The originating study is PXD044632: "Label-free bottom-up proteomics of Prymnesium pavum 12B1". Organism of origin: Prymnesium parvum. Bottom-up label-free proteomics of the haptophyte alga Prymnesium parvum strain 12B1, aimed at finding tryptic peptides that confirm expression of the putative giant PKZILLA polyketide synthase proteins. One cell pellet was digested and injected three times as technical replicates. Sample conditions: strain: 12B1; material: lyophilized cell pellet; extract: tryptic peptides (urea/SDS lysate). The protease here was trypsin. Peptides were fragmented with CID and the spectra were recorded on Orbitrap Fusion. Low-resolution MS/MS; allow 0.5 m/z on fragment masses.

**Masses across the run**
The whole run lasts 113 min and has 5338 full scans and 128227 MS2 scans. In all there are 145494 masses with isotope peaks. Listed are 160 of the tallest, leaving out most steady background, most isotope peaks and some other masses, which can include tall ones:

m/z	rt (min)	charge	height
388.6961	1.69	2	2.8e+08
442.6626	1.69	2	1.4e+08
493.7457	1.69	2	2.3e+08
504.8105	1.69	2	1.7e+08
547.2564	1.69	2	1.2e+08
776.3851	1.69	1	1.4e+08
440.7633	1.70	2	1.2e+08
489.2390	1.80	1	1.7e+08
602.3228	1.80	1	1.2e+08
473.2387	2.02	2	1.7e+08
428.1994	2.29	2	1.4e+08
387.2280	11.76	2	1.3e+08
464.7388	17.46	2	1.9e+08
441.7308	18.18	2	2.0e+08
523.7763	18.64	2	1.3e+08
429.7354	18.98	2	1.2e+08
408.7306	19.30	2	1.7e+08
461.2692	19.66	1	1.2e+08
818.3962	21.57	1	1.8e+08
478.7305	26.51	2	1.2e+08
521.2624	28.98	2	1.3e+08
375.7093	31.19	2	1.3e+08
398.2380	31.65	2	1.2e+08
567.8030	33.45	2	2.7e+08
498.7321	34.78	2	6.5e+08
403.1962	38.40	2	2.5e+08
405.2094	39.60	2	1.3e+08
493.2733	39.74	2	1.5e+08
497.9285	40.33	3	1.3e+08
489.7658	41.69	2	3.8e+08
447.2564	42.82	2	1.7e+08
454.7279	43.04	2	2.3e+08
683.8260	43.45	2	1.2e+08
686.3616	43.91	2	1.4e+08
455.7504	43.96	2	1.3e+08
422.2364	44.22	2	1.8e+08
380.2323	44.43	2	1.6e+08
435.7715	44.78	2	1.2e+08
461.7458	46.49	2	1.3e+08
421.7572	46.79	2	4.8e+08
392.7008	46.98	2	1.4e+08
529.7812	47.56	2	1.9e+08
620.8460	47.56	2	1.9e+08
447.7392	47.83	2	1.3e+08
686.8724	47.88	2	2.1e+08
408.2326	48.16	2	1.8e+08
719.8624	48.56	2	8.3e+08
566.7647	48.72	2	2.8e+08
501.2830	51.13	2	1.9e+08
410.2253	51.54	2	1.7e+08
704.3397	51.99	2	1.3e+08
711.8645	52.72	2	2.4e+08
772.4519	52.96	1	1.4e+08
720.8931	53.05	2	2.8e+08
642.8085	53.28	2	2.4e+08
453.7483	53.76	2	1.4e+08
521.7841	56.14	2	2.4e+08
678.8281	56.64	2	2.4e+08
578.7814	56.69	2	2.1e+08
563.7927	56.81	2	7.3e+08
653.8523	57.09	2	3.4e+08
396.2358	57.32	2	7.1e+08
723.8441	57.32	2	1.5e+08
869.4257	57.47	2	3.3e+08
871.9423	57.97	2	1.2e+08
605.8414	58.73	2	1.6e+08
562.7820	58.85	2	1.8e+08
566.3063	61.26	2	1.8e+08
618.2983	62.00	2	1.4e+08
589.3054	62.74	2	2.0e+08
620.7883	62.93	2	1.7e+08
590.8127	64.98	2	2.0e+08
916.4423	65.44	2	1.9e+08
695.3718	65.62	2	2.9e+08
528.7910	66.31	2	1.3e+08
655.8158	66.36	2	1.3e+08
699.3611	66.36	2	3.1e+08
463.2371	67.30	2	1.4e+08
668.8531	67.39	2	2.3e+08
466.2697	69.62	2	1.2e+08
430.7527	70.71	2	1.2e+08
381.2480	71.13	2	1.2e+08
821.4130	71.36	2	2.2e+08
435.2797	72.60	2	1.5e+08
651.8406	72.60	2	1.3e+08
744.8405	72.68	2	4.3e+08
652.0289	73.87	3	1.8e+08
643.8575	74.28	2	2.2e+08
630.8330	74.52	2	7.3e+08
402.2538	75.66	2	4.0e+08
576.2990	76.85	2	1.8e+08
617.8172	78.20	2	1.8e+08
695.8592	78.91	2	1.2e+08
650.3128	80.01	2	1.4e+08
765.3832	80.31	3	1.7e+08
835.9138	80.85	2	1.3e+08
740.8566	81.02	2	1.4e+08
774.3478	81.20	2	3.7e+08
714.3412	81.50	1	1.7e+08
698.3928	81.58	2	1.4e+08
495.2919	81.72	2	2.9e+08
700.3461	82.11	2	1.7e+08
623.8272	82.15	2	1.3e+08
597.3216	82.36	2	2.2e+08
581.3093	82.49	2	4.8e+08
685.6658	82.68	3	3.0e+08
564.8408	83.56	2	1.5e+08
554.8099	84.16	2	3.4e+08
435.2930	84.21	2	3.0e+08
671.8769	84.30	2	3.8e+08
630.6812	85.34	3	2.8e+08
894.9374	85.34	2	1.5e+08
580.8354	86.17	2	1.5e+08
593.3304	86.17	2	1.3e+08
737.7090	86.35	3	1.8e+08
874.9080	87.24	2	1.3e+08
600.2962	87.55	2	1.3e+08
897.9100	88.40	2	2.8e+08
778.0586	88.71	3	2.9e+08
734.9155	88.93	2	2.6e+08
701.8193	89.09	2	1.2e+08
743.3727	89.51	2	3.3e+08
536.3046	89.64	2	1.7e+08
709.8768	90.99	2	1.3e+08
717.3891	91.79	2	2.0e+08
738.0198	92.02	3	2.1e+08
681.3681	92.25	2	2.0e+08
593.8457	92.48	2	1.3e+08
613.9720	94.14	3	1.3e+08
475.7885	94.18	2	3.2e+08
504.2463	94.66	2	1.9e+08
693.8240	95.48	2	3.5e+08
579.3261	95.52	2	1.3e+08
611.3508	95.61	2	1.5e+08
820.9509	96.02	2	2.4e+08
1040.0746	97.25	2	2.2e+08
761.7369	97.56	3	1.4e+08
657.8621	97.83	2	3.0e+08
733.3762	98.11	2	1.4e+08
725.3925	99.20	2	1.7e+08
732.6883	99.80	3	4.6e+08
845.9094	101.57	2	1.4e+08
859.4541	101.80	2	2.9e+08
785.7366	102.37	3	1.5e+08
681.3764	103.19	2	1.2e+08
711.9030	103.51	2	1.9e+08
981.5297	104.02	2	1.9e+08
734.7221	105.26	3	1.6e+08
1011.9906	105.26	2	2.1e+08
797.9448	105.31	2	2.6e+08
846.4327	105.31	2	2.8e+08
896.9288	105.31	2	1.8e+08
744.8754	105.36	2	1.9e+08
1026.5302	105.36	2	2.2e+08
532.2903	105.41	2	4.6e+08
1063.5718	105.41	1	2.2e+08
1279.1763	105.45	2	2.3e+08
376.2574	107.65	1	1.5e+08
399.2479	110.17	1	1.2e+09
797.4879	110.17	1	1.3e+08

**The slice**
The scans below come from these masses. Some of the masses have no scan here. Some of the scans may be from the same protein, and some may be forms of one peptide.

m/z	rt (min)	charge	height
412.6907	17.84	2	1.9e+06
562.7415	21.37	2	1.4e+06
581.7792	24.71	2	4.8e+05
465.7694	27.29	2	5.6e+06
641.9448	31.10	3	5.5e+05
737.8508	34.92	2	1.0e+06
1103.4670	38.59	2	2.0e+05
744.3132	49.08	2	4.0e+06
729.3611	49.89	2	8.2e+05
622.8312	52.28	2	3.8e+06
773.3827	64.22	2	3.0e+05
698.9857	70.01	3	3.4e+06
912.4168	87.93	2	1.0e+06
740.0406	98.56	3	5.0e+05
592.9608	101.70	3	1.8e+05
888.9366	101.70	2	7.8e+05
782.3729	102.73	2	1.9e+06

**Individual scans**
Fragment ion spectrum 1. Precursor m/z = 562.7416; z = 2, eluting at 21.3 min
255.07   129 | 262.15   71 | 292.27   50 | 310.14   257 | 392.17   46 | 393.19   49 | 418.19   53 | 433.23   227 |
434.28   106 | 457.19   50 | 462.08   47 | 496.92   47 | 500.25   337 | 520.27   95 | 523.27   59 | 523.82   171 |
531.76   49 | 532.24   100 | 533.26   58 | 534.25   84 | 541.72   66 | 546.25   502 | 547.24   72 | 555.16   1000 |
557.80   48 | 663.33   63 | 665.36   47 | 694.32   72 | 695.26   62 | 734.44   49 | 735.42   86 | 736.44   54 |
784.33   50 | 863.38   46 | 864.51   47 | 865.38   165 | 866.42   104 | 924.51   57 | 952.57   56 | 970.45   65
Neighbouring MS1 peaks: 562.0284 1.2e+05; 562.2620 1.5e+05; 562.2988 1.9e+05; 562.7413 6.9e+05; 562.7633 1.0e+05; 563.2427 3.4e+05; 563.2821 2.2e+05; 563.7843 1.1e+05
What each peak is: 433.23: y4, 532.24: y5, 663.33: y6, 734.44: y7, 462.08: b4
Plausible peptides:
* TC[+57.0215]EAMVGNSR | 0.90
From: 2Fe-2S ferredoxin-type domain-containing protein (AB1Y20_023564, A0AB34JHF9)

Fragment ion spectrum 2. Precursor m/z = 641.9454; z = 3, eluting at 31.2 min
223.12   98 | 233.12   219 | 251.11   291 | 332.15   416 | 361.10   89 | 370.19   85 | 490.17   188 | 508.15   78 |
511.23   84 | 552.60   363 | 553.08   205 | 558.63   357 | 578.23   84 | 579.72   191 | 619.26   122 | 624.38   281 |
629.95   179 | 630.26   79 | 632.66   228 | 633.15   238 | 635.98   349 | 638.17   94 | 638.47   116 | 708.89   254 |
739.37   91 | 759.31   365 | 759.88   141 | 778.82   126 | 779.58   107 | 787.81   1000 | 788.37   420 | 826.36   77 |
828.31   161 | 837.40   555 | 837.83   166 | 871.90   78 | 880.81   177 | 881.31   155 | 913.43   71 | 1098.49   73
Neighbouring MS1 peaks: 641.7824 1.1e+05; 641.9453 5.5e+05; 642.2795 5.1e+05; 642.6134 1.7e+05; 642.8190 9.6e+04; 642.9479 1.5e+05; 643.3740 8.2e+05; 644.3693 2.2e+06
What each peak is: 638.47: y5, 739.37: y6, 370.19: y6²⁺, 826.36: y7, 913.43: y8, 579.72: y11²⁺, 708.89: y13²⁺, 759.31: y14²⁺, 787.81: y15²⁺, 837.40: y16²⁺, 558.63: y16³⁺, 880.81: y17²⁺, 251.11: b2, 508.15: b5, 1098.49: b11, 778.82: y15-H2O²⁺, 871.90: y17-H2O²⁺, 233.12: b2-H2O, 332.15: b3-H2O, 490.17: b5-H2O, 619.26: b6-H2O, 223.12: a2, 635.98: prec-H2O³⁺
Plausible peptides:
* YSVGTEESSASSTPHNDR | 0.99
From: ODAD1 central coiled coil region domain-containing protein (AB1Y20_016491, A0AB34ICS3)

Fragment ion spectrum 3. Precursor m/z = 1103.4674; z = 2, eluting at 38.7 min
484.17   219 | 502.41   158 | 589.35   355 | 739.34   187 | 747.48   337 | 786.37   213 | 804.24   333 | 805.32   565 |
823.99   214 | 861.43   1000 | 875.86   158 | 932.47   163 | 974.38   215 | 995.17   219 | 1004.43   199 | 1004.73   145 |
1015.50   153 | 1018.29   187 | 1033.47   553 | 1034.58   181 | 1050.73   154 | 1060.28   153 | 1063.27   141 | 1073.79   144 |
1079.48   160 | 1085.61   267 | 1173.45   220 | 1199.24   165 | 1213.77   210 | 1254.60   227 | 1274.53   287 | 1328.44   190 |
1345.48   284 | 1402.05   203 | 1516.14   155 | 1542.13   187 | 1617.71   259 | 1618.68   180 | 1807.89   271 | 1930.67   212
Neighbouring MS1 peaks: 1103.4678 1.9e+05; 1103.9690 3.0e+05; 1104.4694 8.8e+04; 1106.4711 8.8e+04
What each peak is: 502.41: y4, 589.35: y5, 747.48: y7, 804.24: y8, 861.43: y9, 932.47: y10, 1033.47: y11, 1807.89: y17, 786.37: b8, 1173.45: b11, 1274.53: b12, 1345.48: b13, 1617.71: b17, 1930.67: b20, 1015.50: y11-H2O, 995.17: y20-H2O²⁺, 1328.44: b13-NH3, 1034.58: y11 isotope, 1618.68: b17 isotope
Plausible peptides:
* AQAGAEEEEEETAGGGTSPETR | 0.99
From: Major facilitator superfamily (MFS) profile domain-containing protein (AB1Y20_003421, A0AB34JC76)

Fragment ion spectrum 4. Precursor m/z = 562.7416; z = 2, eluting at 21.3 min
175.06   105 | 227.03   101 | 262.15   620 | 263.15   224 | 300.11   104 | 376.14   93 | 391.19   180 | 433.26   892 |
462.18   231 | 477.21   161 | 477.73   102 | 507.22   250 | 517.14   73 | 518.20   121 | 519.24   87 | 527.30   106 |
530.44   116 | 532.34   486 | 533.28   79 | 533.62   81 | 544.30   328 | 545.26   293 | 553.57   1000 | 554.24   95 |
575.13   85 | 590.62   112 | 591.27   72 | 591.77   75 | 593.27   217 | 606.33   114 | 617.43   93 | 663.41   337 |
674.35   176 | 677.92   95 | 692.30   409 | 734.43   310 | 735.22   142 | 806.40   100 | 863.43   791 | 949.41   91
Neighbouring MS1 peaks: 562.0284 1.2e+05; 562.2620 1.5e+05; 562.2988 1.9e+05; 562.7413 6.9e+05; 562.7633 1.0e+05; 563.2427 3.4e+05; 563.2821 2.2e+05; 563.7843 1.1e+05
Same precursor as scan 1 and at about the same time. Recurring here: scan 1's b4, y4, y5, y6 and y7.
What each peak is: 175.06: y1, 376.14: y3, 433.26: y4, 532.34: y5, 663.41: y6, 734.43: y7, 863.43: y8, 391.19: b3, 462.18: b4, 593.27: b5, 692.30: b6, 674.35: b6-H2O, 262.15: b2 or y2, 553.57: prec-H2O²⁺, 533.28: y5 isotope
Plausible peptides:
* TC[+57.0215]EAMVGNSR | 0.99
From: 2Fe-2S ferredoxin-type domain-containing protein (AB1Y20_023564, A0AB34JHF9)

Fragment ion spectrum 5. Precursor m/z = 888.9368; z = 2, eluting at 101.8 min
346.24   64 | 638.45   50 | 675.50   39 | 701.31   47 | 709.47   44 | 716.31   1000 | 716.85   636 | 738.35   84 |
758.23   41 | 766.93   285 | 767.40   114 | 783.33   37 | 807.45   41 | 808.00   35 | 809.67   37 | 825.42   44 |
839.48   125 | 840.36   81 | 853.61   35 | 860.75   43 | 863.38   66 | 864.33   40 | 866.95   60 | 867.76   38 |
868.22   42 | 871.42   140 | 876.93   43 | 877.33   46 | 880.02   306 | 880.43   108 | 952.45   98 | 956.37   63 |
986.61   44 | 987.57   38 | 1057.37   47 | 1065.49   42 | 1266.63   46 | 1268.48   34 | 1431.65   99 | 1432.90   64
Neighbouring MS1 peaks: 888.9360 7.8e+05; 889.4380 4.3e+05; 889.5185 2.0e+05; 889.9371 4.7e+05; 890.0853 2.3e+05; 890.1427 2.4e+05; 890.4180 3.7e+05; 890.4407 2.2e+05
What each peak is: 638.45: y5, 709.47: y6, 952.45: y9, 1065.49: y10, 1431.65: y14, 716.31: y14²⁺, 766.93: y15²⁺, 346.24: b3, 825.42: b8, 877.33: y8-H2O, 807.45: b8-H2O, 880.02: prec-H2O²⁺
Plausible peptides:
* MLTPGPDLGSVAFMNAR | 0.90
From: Beta-lactamase-related domain-containing protein (AB1Y20_022942, A0AB34JCC4)

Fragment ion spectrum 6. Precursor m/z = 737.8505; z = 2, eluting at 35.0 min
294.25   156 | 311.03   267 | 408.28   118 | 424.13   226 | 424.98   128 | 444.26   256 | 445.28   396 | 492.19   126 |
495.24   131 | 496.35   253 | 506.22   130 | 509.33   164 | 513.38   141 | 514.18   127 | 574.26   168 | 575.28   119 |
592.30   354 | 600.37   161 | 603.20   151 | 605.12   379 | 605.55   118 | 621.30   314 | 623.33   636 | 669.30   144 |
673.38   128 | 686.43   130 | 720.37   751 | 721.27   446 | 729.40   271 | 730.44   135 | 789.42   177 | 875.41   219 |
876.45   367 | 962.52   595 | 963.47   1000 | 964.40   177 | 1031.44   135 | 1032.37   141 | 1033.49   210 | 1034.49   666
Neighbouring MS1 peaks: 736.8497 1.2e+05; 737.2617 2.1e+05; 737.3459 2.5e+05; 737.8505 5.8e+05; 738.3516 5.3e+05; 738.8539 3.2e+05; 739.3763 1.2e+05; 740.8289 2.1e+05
What each peak is: 444.26: y4, 673.38: y6, 875.41: y8, 962.52: y9, 1033.49: y10, 513.38: b5, 600.37: b6, 1031.44: b10, 495.24: b5-H2O, 496.35: b5-NH3, 669.30: b7-H2O
Plausible peptides:
* EAQLASSDDNPTVK | 0.90
From: ODAD1 central coiled coil region domain-containing protein (AB1Y20_016491, A0AB34ICS3)

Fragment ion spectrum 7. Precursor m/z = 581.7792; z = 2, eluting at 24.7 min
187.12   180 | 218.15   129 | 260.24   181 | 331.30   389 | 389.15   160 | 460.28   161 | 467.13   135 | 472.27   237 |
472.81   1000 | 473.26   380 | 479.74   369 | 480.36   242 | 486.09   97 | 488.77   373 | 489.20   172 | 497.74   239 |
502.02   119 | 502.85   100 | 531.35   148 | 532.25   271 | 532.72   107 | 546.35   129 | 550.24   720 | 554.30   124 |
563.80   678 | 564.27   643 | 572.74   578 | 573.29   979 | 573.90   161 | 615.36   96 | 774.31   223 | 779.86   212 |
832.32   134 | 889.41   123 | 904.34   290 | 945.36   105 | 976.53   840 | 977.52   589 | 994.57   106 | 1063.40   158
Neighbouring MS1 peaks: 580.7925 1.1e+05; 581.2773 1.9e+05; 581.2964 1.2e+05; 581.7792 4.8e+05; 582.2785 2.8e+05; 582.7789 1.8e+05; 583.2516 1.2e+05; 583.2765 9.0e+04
What each peak is: 218.15: y2, 331.30: y3, 460.28: y4, 531.35: y5, 774.31: y7, 889.41: y8, 976.53: y9, 488.77: y9²⁺, 1063.40: y10, 532.25: y10²⁺, 187.12: b2, 389.15: b4, 832.32: b8, 945.36: b9, 572.74: prec-H2O²⁺, 977.52: y9 isotope
Plausible peptides:
* VSSDNEAELAK | 0.99
From: ODAD1 central coiled coil region domain-containing protein (AB1Y20_016491, A0AB34ICS3)

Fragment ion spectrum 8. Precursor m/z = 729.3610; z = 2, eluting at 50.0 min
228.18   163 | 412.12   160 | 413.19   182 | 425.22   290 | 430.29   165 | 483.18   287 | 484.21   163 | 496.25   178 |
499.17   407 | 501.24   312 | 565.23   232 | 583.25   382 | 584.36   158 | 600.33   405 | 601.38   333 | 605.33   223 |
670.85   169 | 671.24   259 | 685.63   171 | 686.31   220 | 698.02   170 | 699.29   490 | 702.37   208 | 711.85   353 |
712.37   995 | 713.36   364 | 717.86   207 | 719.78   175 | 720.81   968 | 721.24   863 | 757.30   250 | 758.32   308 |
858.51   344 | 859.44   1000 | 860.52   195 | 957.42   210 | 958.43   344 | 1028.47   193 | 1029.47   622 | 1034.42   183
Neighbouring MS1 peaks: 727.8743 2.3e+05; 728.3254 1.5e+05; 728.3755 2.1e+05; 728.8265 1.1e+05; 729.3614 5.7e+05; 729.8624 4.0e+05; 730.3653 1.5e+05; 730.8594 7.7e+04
What each peak is: 425.22: y3, 496.25: y4, 583.25: y5, 757.30: y7, 858.51: y8, 957.42: y9, 1028.47: y10, 430.29: b5, 501.24: b6, 600.33: b7, 565.23: y5-H2O, 228.18: b3-H2O, 412.12: b5-H2O, 413.19: b5-NH3, 483.18: b6-H2O, 720.81: prec-H2O²⁺, 584.36: y5 isotope
Plausible peptides:
* TSGALAVTSSSASYR | 0.99
From: Acetylornithine transaminase (AB1Y20_020164, A0AB34JWT8)

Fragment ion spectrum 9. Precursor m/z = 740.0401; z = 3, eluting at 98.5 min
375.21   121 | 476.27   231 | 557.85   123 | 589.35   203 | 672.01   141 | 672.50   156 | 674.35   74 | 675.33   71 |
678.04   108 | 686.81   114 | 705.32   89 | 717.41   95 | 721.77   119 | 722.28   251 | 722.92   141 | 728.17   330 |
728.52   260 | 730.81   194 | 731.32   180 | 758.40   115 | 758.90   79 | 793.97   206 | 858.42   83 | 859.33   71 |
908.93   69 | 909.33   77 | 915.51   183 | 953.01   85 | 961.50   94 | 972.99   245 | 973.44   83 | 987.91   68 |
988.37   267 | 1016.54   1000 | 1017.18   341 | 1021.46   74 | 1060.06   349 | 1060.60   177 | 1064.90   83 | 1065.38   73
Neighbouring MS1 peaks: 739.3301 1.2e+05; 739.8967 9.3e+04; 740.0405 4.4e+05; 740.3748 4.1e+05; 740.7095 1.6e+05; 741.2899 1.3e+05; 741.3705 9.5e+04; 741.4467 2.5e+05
What each peak is: 375.21: y3, 476.27: y4, 589.35: y5, 717.41: y6, 961.50: y8, 758.40: y13²⁺, 793.97: y14²⁺, 858.42: y15²⁺, 915.51: y16²⁺, 972.99: y17²⁺, 1016.54: y18²⁺, 1060.06: y19²⁺, 686.81: b13²⁺, 678.04: b13-H2O²⁺ or y18³⁺
Plausible peptides:
* VSSDNEAELAKLDEQITSLR | 0.99
From: ODAD1 central coiled coil region domain-containing protein (AB1Y20_016491, A0AB34ICS3)

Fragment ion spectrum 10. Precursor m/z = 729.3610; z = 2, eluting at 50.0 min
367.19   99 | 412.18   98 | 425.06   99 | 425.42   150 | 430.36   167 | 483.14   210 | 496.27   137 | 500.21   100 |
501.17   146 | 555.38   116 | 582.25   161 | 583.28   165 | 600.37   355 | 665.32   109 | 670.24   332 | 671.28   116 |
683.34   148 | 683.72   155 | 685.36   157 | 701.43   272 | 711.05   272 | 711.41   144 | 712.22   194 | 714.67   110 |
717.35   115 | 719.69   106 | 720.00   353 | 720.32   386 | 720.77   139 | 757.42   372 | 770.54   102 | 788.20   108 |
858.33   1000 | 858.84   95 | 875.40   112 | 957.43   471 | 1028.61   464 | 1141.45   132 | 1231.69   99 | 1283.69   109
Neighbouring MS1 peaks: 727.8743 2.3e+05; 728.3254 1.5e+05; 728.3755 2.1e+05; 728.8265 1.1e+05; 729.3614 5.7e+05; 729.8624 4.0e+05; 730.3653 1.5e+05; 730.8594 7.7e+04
Same precursor as scan 8 and at about the same time. Shared peaks include scan 8's b7, y3, y4, y5, y7, y8, y9 and y10.
What each peak is: 425.42: y3, 496.27: y4, 583.28: y5, 670.24: y6, 757.42: y7, 858.33: y8, 957.43: y9, 1028.61: y10, 1141.45: y11, 430.36: b5, 501.17: b6, 600.37: b7, 701.43: b8, 875.40: b10, 1283.69: b14, 412.18: b5-H2O, 483.14: b6-H2O, 582.25: b7-H2O, 683.34: b8-H2O, 770.54: b9-H2O, 720.32: prec-H2O²⁺, 671.28: y6 isotope
Plausible peptides:
* TSGALAVTSSSASYR | 0.99
From: Acetylornithine transaminase (AB1Y20_020164, A0AB34JWT8)

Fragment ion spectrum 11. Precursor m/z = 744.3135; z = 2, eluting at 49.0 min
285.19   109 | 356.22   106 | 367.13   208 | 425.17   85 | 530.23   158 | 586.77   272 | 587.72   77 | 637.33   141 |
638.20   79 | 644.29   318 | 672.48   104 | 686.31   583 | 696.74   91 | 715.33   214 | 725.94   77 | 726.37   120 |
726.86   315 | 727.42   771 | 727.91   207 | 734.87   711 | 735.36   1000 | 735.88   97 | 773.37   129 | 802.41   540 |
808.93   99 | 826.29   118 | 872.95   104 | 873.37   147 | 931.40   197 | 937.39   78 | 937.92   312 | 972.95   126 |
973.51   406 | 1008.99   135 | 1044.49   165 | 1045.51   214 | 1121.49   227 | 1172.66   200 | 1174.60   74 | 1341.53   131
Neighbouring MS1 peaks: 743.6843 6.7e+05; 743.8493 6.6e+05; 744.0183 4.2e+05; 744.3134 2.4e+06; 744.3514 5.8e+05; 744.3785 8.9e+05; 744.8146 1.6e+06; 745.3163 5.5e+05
What each peak is: none made
Plausible peptides: unassigned

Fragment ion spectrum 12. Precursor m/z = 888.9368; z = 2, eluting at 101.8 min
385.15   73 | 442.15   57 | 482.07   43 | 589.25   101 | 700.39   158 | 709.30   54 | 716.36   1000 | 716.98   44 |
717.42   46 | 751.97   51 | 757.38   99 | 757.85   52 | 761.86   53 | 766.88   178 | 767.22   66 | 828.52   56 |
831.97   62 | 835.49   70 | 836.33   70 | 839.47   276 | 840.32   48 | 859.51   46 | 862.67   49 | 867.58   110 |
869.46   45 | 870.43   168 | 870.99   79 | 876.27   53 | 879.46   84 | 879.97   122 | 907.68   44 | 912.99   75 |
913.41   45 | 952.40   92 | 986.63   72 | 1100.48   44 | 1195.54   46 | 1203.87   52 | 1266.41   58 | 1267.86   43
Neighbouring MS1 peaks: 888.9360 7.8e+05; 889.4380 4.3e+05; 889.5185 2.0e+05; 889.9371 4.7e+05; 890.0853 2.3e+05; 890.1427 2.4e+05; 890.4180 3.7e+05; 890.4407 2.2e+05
Same precursor as scan 5 and at about the same time. Shared peaks include that scan's y6, y9, y14²⁺ and y15²⁺.
What each peak is: 709.30: y6, 952.40: y9, 716.36: y14²⁺, 766.88: y15²⁺, 879.97: prec-H2O²⁺
Plausible peptides:
* MLTPGPDLGSVAFMNAR | 0.90
From: Beta-lactamase-related domain-containing protein (AB1Y20_022942, A0AB34JCC4)

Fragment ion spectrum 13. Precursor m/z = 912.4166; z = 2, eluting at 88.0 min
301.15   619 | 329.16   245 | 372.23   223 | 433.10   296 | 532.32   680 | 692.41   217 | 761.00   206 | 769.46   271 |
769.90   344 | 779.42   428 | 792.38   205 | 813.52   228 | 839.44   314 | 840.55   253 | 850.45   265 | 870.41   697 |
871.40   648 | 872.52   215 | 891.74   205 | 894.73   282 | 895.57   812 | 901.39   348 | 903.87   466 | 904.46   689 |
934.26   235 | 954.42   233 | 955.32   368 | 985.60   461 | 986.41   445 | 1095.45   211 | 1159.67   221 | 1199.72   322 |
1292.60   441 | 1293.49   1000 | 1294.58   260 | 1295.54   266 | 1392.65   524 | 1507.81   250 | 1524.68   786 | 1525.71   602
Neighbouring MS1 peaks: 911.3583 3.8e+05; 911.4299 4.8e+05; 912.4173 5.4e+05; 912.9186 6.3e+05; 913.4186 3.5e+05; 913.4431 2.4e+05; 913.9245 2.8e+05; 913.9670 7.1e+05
What each peak is: 329.16: y3, 813.52: y8, 870.41: y9, 985.60: y10, 1292.60: y12, 433.10: b4, 532.32: b5, 692.41: b6, 839.44: b7, 954.42: b8, 903.87: prec-H2O²⁺
Plausible peptides:
* GVYLVC[+57.0215]FDGPDASNGPR | 0.99
From: Beta-lactamase-related domain-containing protein (AB1Y20_022942, A0AB34JCC4)

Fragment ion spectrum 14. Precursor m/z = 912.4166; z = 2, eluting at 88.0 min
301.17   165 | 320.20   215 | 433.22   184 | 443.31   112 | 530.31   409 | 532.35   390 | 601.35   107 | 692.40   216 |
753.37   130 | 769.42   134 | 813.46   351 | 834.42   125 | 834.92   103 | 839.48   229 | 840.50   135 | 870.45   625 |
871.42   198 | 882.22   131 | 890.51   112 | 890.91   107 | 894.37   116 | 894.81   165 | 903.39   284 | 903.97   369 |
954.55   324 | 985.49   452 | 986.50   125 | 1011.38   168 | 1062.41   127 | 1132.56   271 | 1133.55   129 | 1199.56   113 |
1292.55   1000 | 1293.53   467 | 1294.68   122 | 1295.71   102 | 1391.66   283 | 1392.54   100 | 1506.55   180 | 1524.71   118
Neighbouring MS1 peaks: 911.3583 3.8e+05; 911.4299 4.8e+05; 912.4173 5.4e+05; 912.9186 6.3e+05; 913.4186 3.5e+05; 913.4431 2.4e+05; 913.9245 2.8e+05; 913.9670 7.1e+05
The same precursor as scan 13 and at about the same time. Recurring here: that scan's b5, b6, b7, b8, y8, y9, y10 and y12.
What each peak is: 443.31: y4, 530.31: y5, 601.35: y6, 813.46: y8, 870.45: y9, 985.49: y10, 1132.56: y11, 1292.55: y12, 1391.66: y13, 834.42: y15²⁺, 320.20: b3, 433.22: b4, 532.35: b5, 692.40: b6, 839.48: b7, 954.55: b8, 1011.38: b9, 1524.71: a15, 903.39: prec-H2O²⁺, 840.50: b7 isotope, 871.42: y9 isotope, 986.50: y10 isotope, 1133.55: y11 isotope, 1293.53: y12 isotope, 1392.54: y13 isotope
Plausible peptides:
* GVYLVC[+57.0215]FDGPDASNGPR | 0.99
From: Beta-lactamase-related domain-containing protein (AB1Y20_022942, A0AB34JCC4)

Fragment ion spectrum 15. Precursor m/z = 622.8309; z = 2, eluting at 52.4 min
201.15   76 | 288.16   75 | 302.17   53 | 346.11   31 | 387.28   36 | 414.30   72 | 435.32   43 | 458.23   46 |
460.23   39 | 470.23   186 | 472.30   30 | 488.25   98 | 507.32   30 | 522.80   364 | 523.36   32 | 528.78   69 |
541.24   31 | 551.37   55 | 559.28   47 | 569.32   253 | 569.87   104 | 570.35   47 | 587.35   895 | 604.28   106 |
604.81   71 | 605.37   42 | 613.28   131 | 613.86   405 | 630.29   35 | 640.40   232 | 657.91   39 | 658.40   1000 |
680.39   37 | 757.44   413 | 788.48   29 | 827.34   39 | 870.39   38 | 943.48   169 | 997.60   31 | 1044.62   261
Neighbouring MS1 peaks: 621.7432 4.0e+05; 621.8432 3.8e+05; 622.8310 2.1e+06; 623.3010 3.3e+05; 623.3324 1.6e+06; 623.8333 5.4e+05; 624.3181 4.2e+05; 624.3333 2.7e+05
What each peak is: 658.40: y7, 757.44: y8, 943.48: y9, 1044.62: y10, 522.80: y10²⁺, 201.15: b2, 302.17: b3, 488.25: b4, 997.60: b10, 470.23: b4-H2O, 460.23: a4, 559.28: a5, 630.29: a6, 569.32: b5-H2O or y6-H2O, 587.35: y6 or b5, 640.40: b6-H2O or y7-H2O, 613.86: prec-H2O²⁺
Plausible peptides:
* TVTWVAPGGQTK | 0.99
From: 2Fe-2S ferredoxin-type domain-containing protein (AB1Y20_023564, A0AB34JHF9)

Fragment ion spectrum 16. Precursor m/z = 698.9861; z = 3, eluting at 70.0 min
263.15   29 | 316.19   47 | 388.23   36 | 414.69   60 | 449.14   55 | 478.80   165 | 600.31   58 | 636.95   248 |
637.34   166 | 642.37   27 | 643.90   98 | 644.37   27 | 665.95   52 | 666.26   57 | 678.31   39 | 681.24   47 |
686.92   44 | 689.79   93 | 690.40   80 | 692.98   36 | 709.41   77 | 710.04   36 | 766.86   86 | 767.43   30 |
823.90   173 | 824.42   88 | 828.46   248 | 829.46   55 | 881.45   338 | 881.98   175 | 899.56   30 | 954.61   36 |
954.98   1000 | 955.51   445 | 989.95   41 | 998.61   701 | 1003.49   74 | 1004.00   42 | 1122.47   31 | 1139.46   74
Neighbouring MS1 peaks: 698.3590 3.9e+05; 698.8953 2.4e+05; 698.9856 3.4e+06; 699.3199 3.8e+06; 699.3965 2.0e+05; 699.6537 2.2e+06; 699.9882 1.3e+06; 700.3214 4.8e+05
What each peak is: 388.23: y4, 644.37: y6, 828.46: y8, 414.69: y8²⁺, 478.80: y9²⁺, 600.31: y11²⁺, 643.90: y12²⁺, 709.41: y13²⁺, 766.86: y14²⁺, 823.90: y15²⁺, 881.45: y16²⁺, 954.98: y17²⁺, 636.95: y17³⁺, 998.61: y18²⁺, 449.14: b4, 678.31: b6, 1139.46: b10, 316.19: b3-H2O, 1122.47: b10-NH3, 829.46: y8 isotope
Plausible peptides:
* VSFDNDMSGWKPSQQPGSK | 0.99
From: Uncharacterized protein (AB1Y20_015775, A0AB34K162)

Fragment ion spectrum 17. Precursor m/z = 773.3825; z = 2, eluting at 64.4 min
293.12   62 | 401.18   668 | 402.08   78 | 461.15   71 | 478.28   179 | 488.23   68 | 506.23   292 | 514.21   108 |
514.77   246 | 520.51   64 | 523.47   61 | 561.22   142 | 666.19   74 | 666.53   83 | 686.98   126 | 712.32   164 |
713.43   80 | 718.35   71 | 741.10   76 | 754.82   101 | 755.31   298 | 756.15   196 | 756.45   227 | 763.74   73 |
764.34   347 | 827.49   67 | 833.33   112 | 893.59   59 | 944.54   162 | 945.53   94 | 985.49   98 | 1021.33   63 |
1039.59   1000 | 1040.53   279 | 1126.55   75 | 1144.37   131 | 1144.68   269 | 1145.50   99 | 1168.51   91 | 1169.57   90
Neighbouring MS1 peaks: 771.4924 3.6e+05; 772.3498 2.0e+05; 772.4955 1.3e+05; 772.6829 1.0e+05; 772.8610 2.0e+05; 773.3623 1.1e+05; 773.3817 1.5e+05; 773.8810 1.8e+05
What each peak is: none made
Plausible peptides: unassigned

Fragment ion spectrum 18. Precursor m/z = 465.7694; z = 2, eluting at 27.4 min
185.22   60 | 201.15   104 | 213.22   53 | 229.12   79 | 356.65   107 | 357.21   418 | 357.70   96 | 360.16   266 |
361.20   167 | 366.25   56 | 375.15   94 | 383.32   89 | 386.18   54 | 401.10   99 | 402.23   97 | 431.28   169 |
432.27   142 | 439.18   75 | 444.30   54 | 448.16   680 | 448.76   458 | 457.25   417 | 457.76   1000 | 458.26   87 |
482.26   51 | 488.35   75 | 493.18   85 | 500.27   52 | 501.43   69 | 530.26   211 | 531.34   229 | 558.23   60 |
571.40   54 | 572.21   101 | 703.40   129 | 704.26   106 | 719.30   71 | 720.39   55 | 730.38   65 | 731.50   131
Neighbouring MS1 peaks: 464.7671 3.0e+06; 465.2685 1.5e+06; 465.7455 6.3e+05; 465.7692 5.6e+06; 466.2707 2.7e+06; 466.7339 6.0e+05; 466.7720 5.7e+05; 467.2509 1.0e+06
What each peak is: 360.16: y3, 431.28: y4, 530.26: y5, 730.38: y7, 201.15: b2, 401.10: b4, 500.27: b5, 571.40: b6, 383.32: b4-H2O, 482.26: b5-H2O
Plausible peptides:
* LSTVVAGQR | 0.99
From: 2Fe-2S ferredoxin-type domain-containing protein (AB1Y20_023564, A0AB34JHF9)

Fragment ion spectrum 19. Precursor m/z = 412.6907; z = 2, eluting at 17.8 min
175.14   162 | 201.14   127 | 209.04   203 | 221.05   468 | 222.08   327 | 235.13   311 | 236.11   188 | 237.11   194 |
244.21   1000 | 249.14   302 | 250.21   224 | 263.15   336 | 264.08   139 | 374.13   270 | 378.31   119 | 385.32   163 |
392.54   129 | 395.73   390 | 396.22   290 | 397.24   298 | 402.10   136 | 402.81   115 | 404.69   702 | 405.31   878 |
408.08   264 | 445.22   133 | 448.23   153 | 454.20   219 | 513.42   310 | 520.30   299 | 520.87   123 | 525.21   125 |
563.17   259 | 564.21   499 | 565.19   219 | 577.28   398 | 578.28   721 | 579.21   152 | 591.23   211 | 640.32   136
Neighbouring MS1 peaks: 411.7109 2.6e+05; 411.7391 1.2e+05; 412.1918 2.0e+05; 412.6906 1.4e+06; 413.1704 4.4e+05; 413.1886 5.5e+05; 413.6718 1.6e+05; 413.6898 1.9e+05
What each peak is: none made
Plausible peptides: no confident match

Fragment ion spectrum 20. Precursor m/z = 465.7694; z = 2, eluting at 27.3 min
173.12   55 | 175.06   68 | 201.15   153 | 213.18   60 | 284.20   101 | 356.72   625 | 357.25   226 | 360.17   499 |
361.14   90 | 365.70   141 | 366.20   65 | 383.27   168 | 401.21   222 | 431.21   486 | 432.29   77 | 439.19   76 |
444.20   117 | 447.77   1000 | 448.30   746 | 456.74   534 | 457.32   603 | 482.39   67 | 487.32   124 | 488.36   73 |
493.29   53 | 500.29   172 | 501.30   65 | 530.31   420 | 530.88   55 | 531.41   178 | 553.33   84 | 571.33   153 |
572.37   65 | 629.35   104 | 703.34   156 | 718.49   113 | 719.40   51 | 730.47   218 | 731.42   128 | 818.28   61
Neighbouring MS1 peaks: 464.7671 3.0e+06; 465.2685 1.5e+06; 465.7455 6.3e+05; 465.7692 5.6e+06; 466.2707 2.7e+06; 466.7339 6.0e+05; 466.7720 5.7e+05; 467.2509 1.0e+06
The same precursor as scan 18 and at about the same time. Recurring here: that scan's b2, b4, b5, b6, y3, y4, y5 and y7.
What each peak is: 175.06: y1, 360.17: y3, 431.21: y4, 530.31: y5, 629.35: y6, 730.47: y7, 365.70: y7²⁺, 201.15: b2, 401.21: b4, 500.29: b5, 571.33: b6, 284.20: b3-H2O, 383.27: b4-H2O, 482.39: b5-H2O, 553.33: b6-H2O, 173.12: a2, 456.74: prec-H2O²⁺, 361.14: y3 isotope, 432.29: y4 isotope, 501.30: b5 isotope, 572.37: b6 isotope, 731.42: y7 isotope
Plausible peptides:
* LSTVVAGQR | 0.99
From: 2Fe-2S ferredoxin-type domain-containing protein (AB1Y20_023564, A0AB34JHF9)

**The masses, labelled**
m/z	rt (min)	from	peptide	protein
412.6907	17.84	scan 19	unassigned	-
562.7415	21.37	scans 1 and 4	TC[+57.0215]EAMVGNSR	2Fe-2S ferredoxin-type domain-containing protein (A0AB34JHF9)
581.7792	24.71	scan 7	VSSDNEAELAK	ODAD1 central coiled coil region domain-containing protein (A0AB34ICS3)
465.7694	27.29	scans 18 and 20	LSTVVAGQR	2Fe-2S ferredoxin-type domain-containing protein (A0AB34JHF9)
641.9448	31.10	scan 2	YSVGTEESSASSTPHNDR	ODAD1 central coiled coil region domain-containing protein (A0AB34ICS3)
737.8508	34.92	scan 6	EAQLASSDDNPTVK	ODAD1 central coiled coil region domain-containing protein (A0AB34ICS3)
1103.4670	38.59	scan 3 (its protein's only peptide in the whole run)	AQAGAEEEEEETAGGGTSPETR	Major facilitator superfamily (MFS) profile domain-containing protein (A0AB34JC76) (rests on one peptide)
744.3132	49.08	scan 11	unassigned	-
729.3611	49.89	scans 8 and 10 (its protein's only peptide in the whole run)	TSGALAVTSSSASYR	Acetylornithine transaminase (A0AB34JWT8) (rests on one peptide)
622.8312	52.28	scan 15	TVTWVAPGGQTK	2Fe-2S ferredoxin-type domain-containing protein (A0AB34JHF9)
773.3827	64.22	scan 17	unassigned	-
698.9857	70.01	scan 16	VSFDNDMSGWKPSQQPGSK	Uncharacterized protein (A0AB34K162)
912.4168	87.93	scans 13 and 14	GVYLVC[+57.0215]FDGPDASNGPR	Beta-lactamase-related domain-containing protein (A0AB34JCC4)
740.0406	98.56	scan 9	VSSDNEAELAKLDEQITSLR	ODAD1 central coiled coil region domain-containing protein (A0AB34ICS3)
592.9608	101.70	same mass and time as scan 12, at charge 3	MLTPGPDLGSVAFMNAR	Beta-lactamase-related domain-containing protein (A0AB34JCC4)
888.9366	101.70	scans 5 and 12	MLTPGPDLGSVAFMNAR	Beta-lactamase-related domain-containing protein (A0AB34JCC4)
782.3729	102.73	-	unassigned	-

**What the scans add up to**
- Scans 1, 4, 15, 18 and 20: 3 peptides of 2Fe-2S ferredoxin-type domain-containing protein (AB1Y20_023564, A0AB34JHF9). These scans cover residues 68-88 and 111-120 of its 141 residues.
- Scans 2, 6, 7 and 9: 4 peptides of ODAD1 central coiled coil region domain-containing protein (AB1Y20_016491, A0AB34ICS3). These scans cover residues 60-79, 109-122 and 346-363 of its 514 residues.
- Scans 5, 12, 13 and 14: 2 peptides of Beta-lactamase-related domain-containing protein (AB1Y20_022942, A0AB34JCC4). These scans cover residues 293-309 and 342-358 of its 431 residues.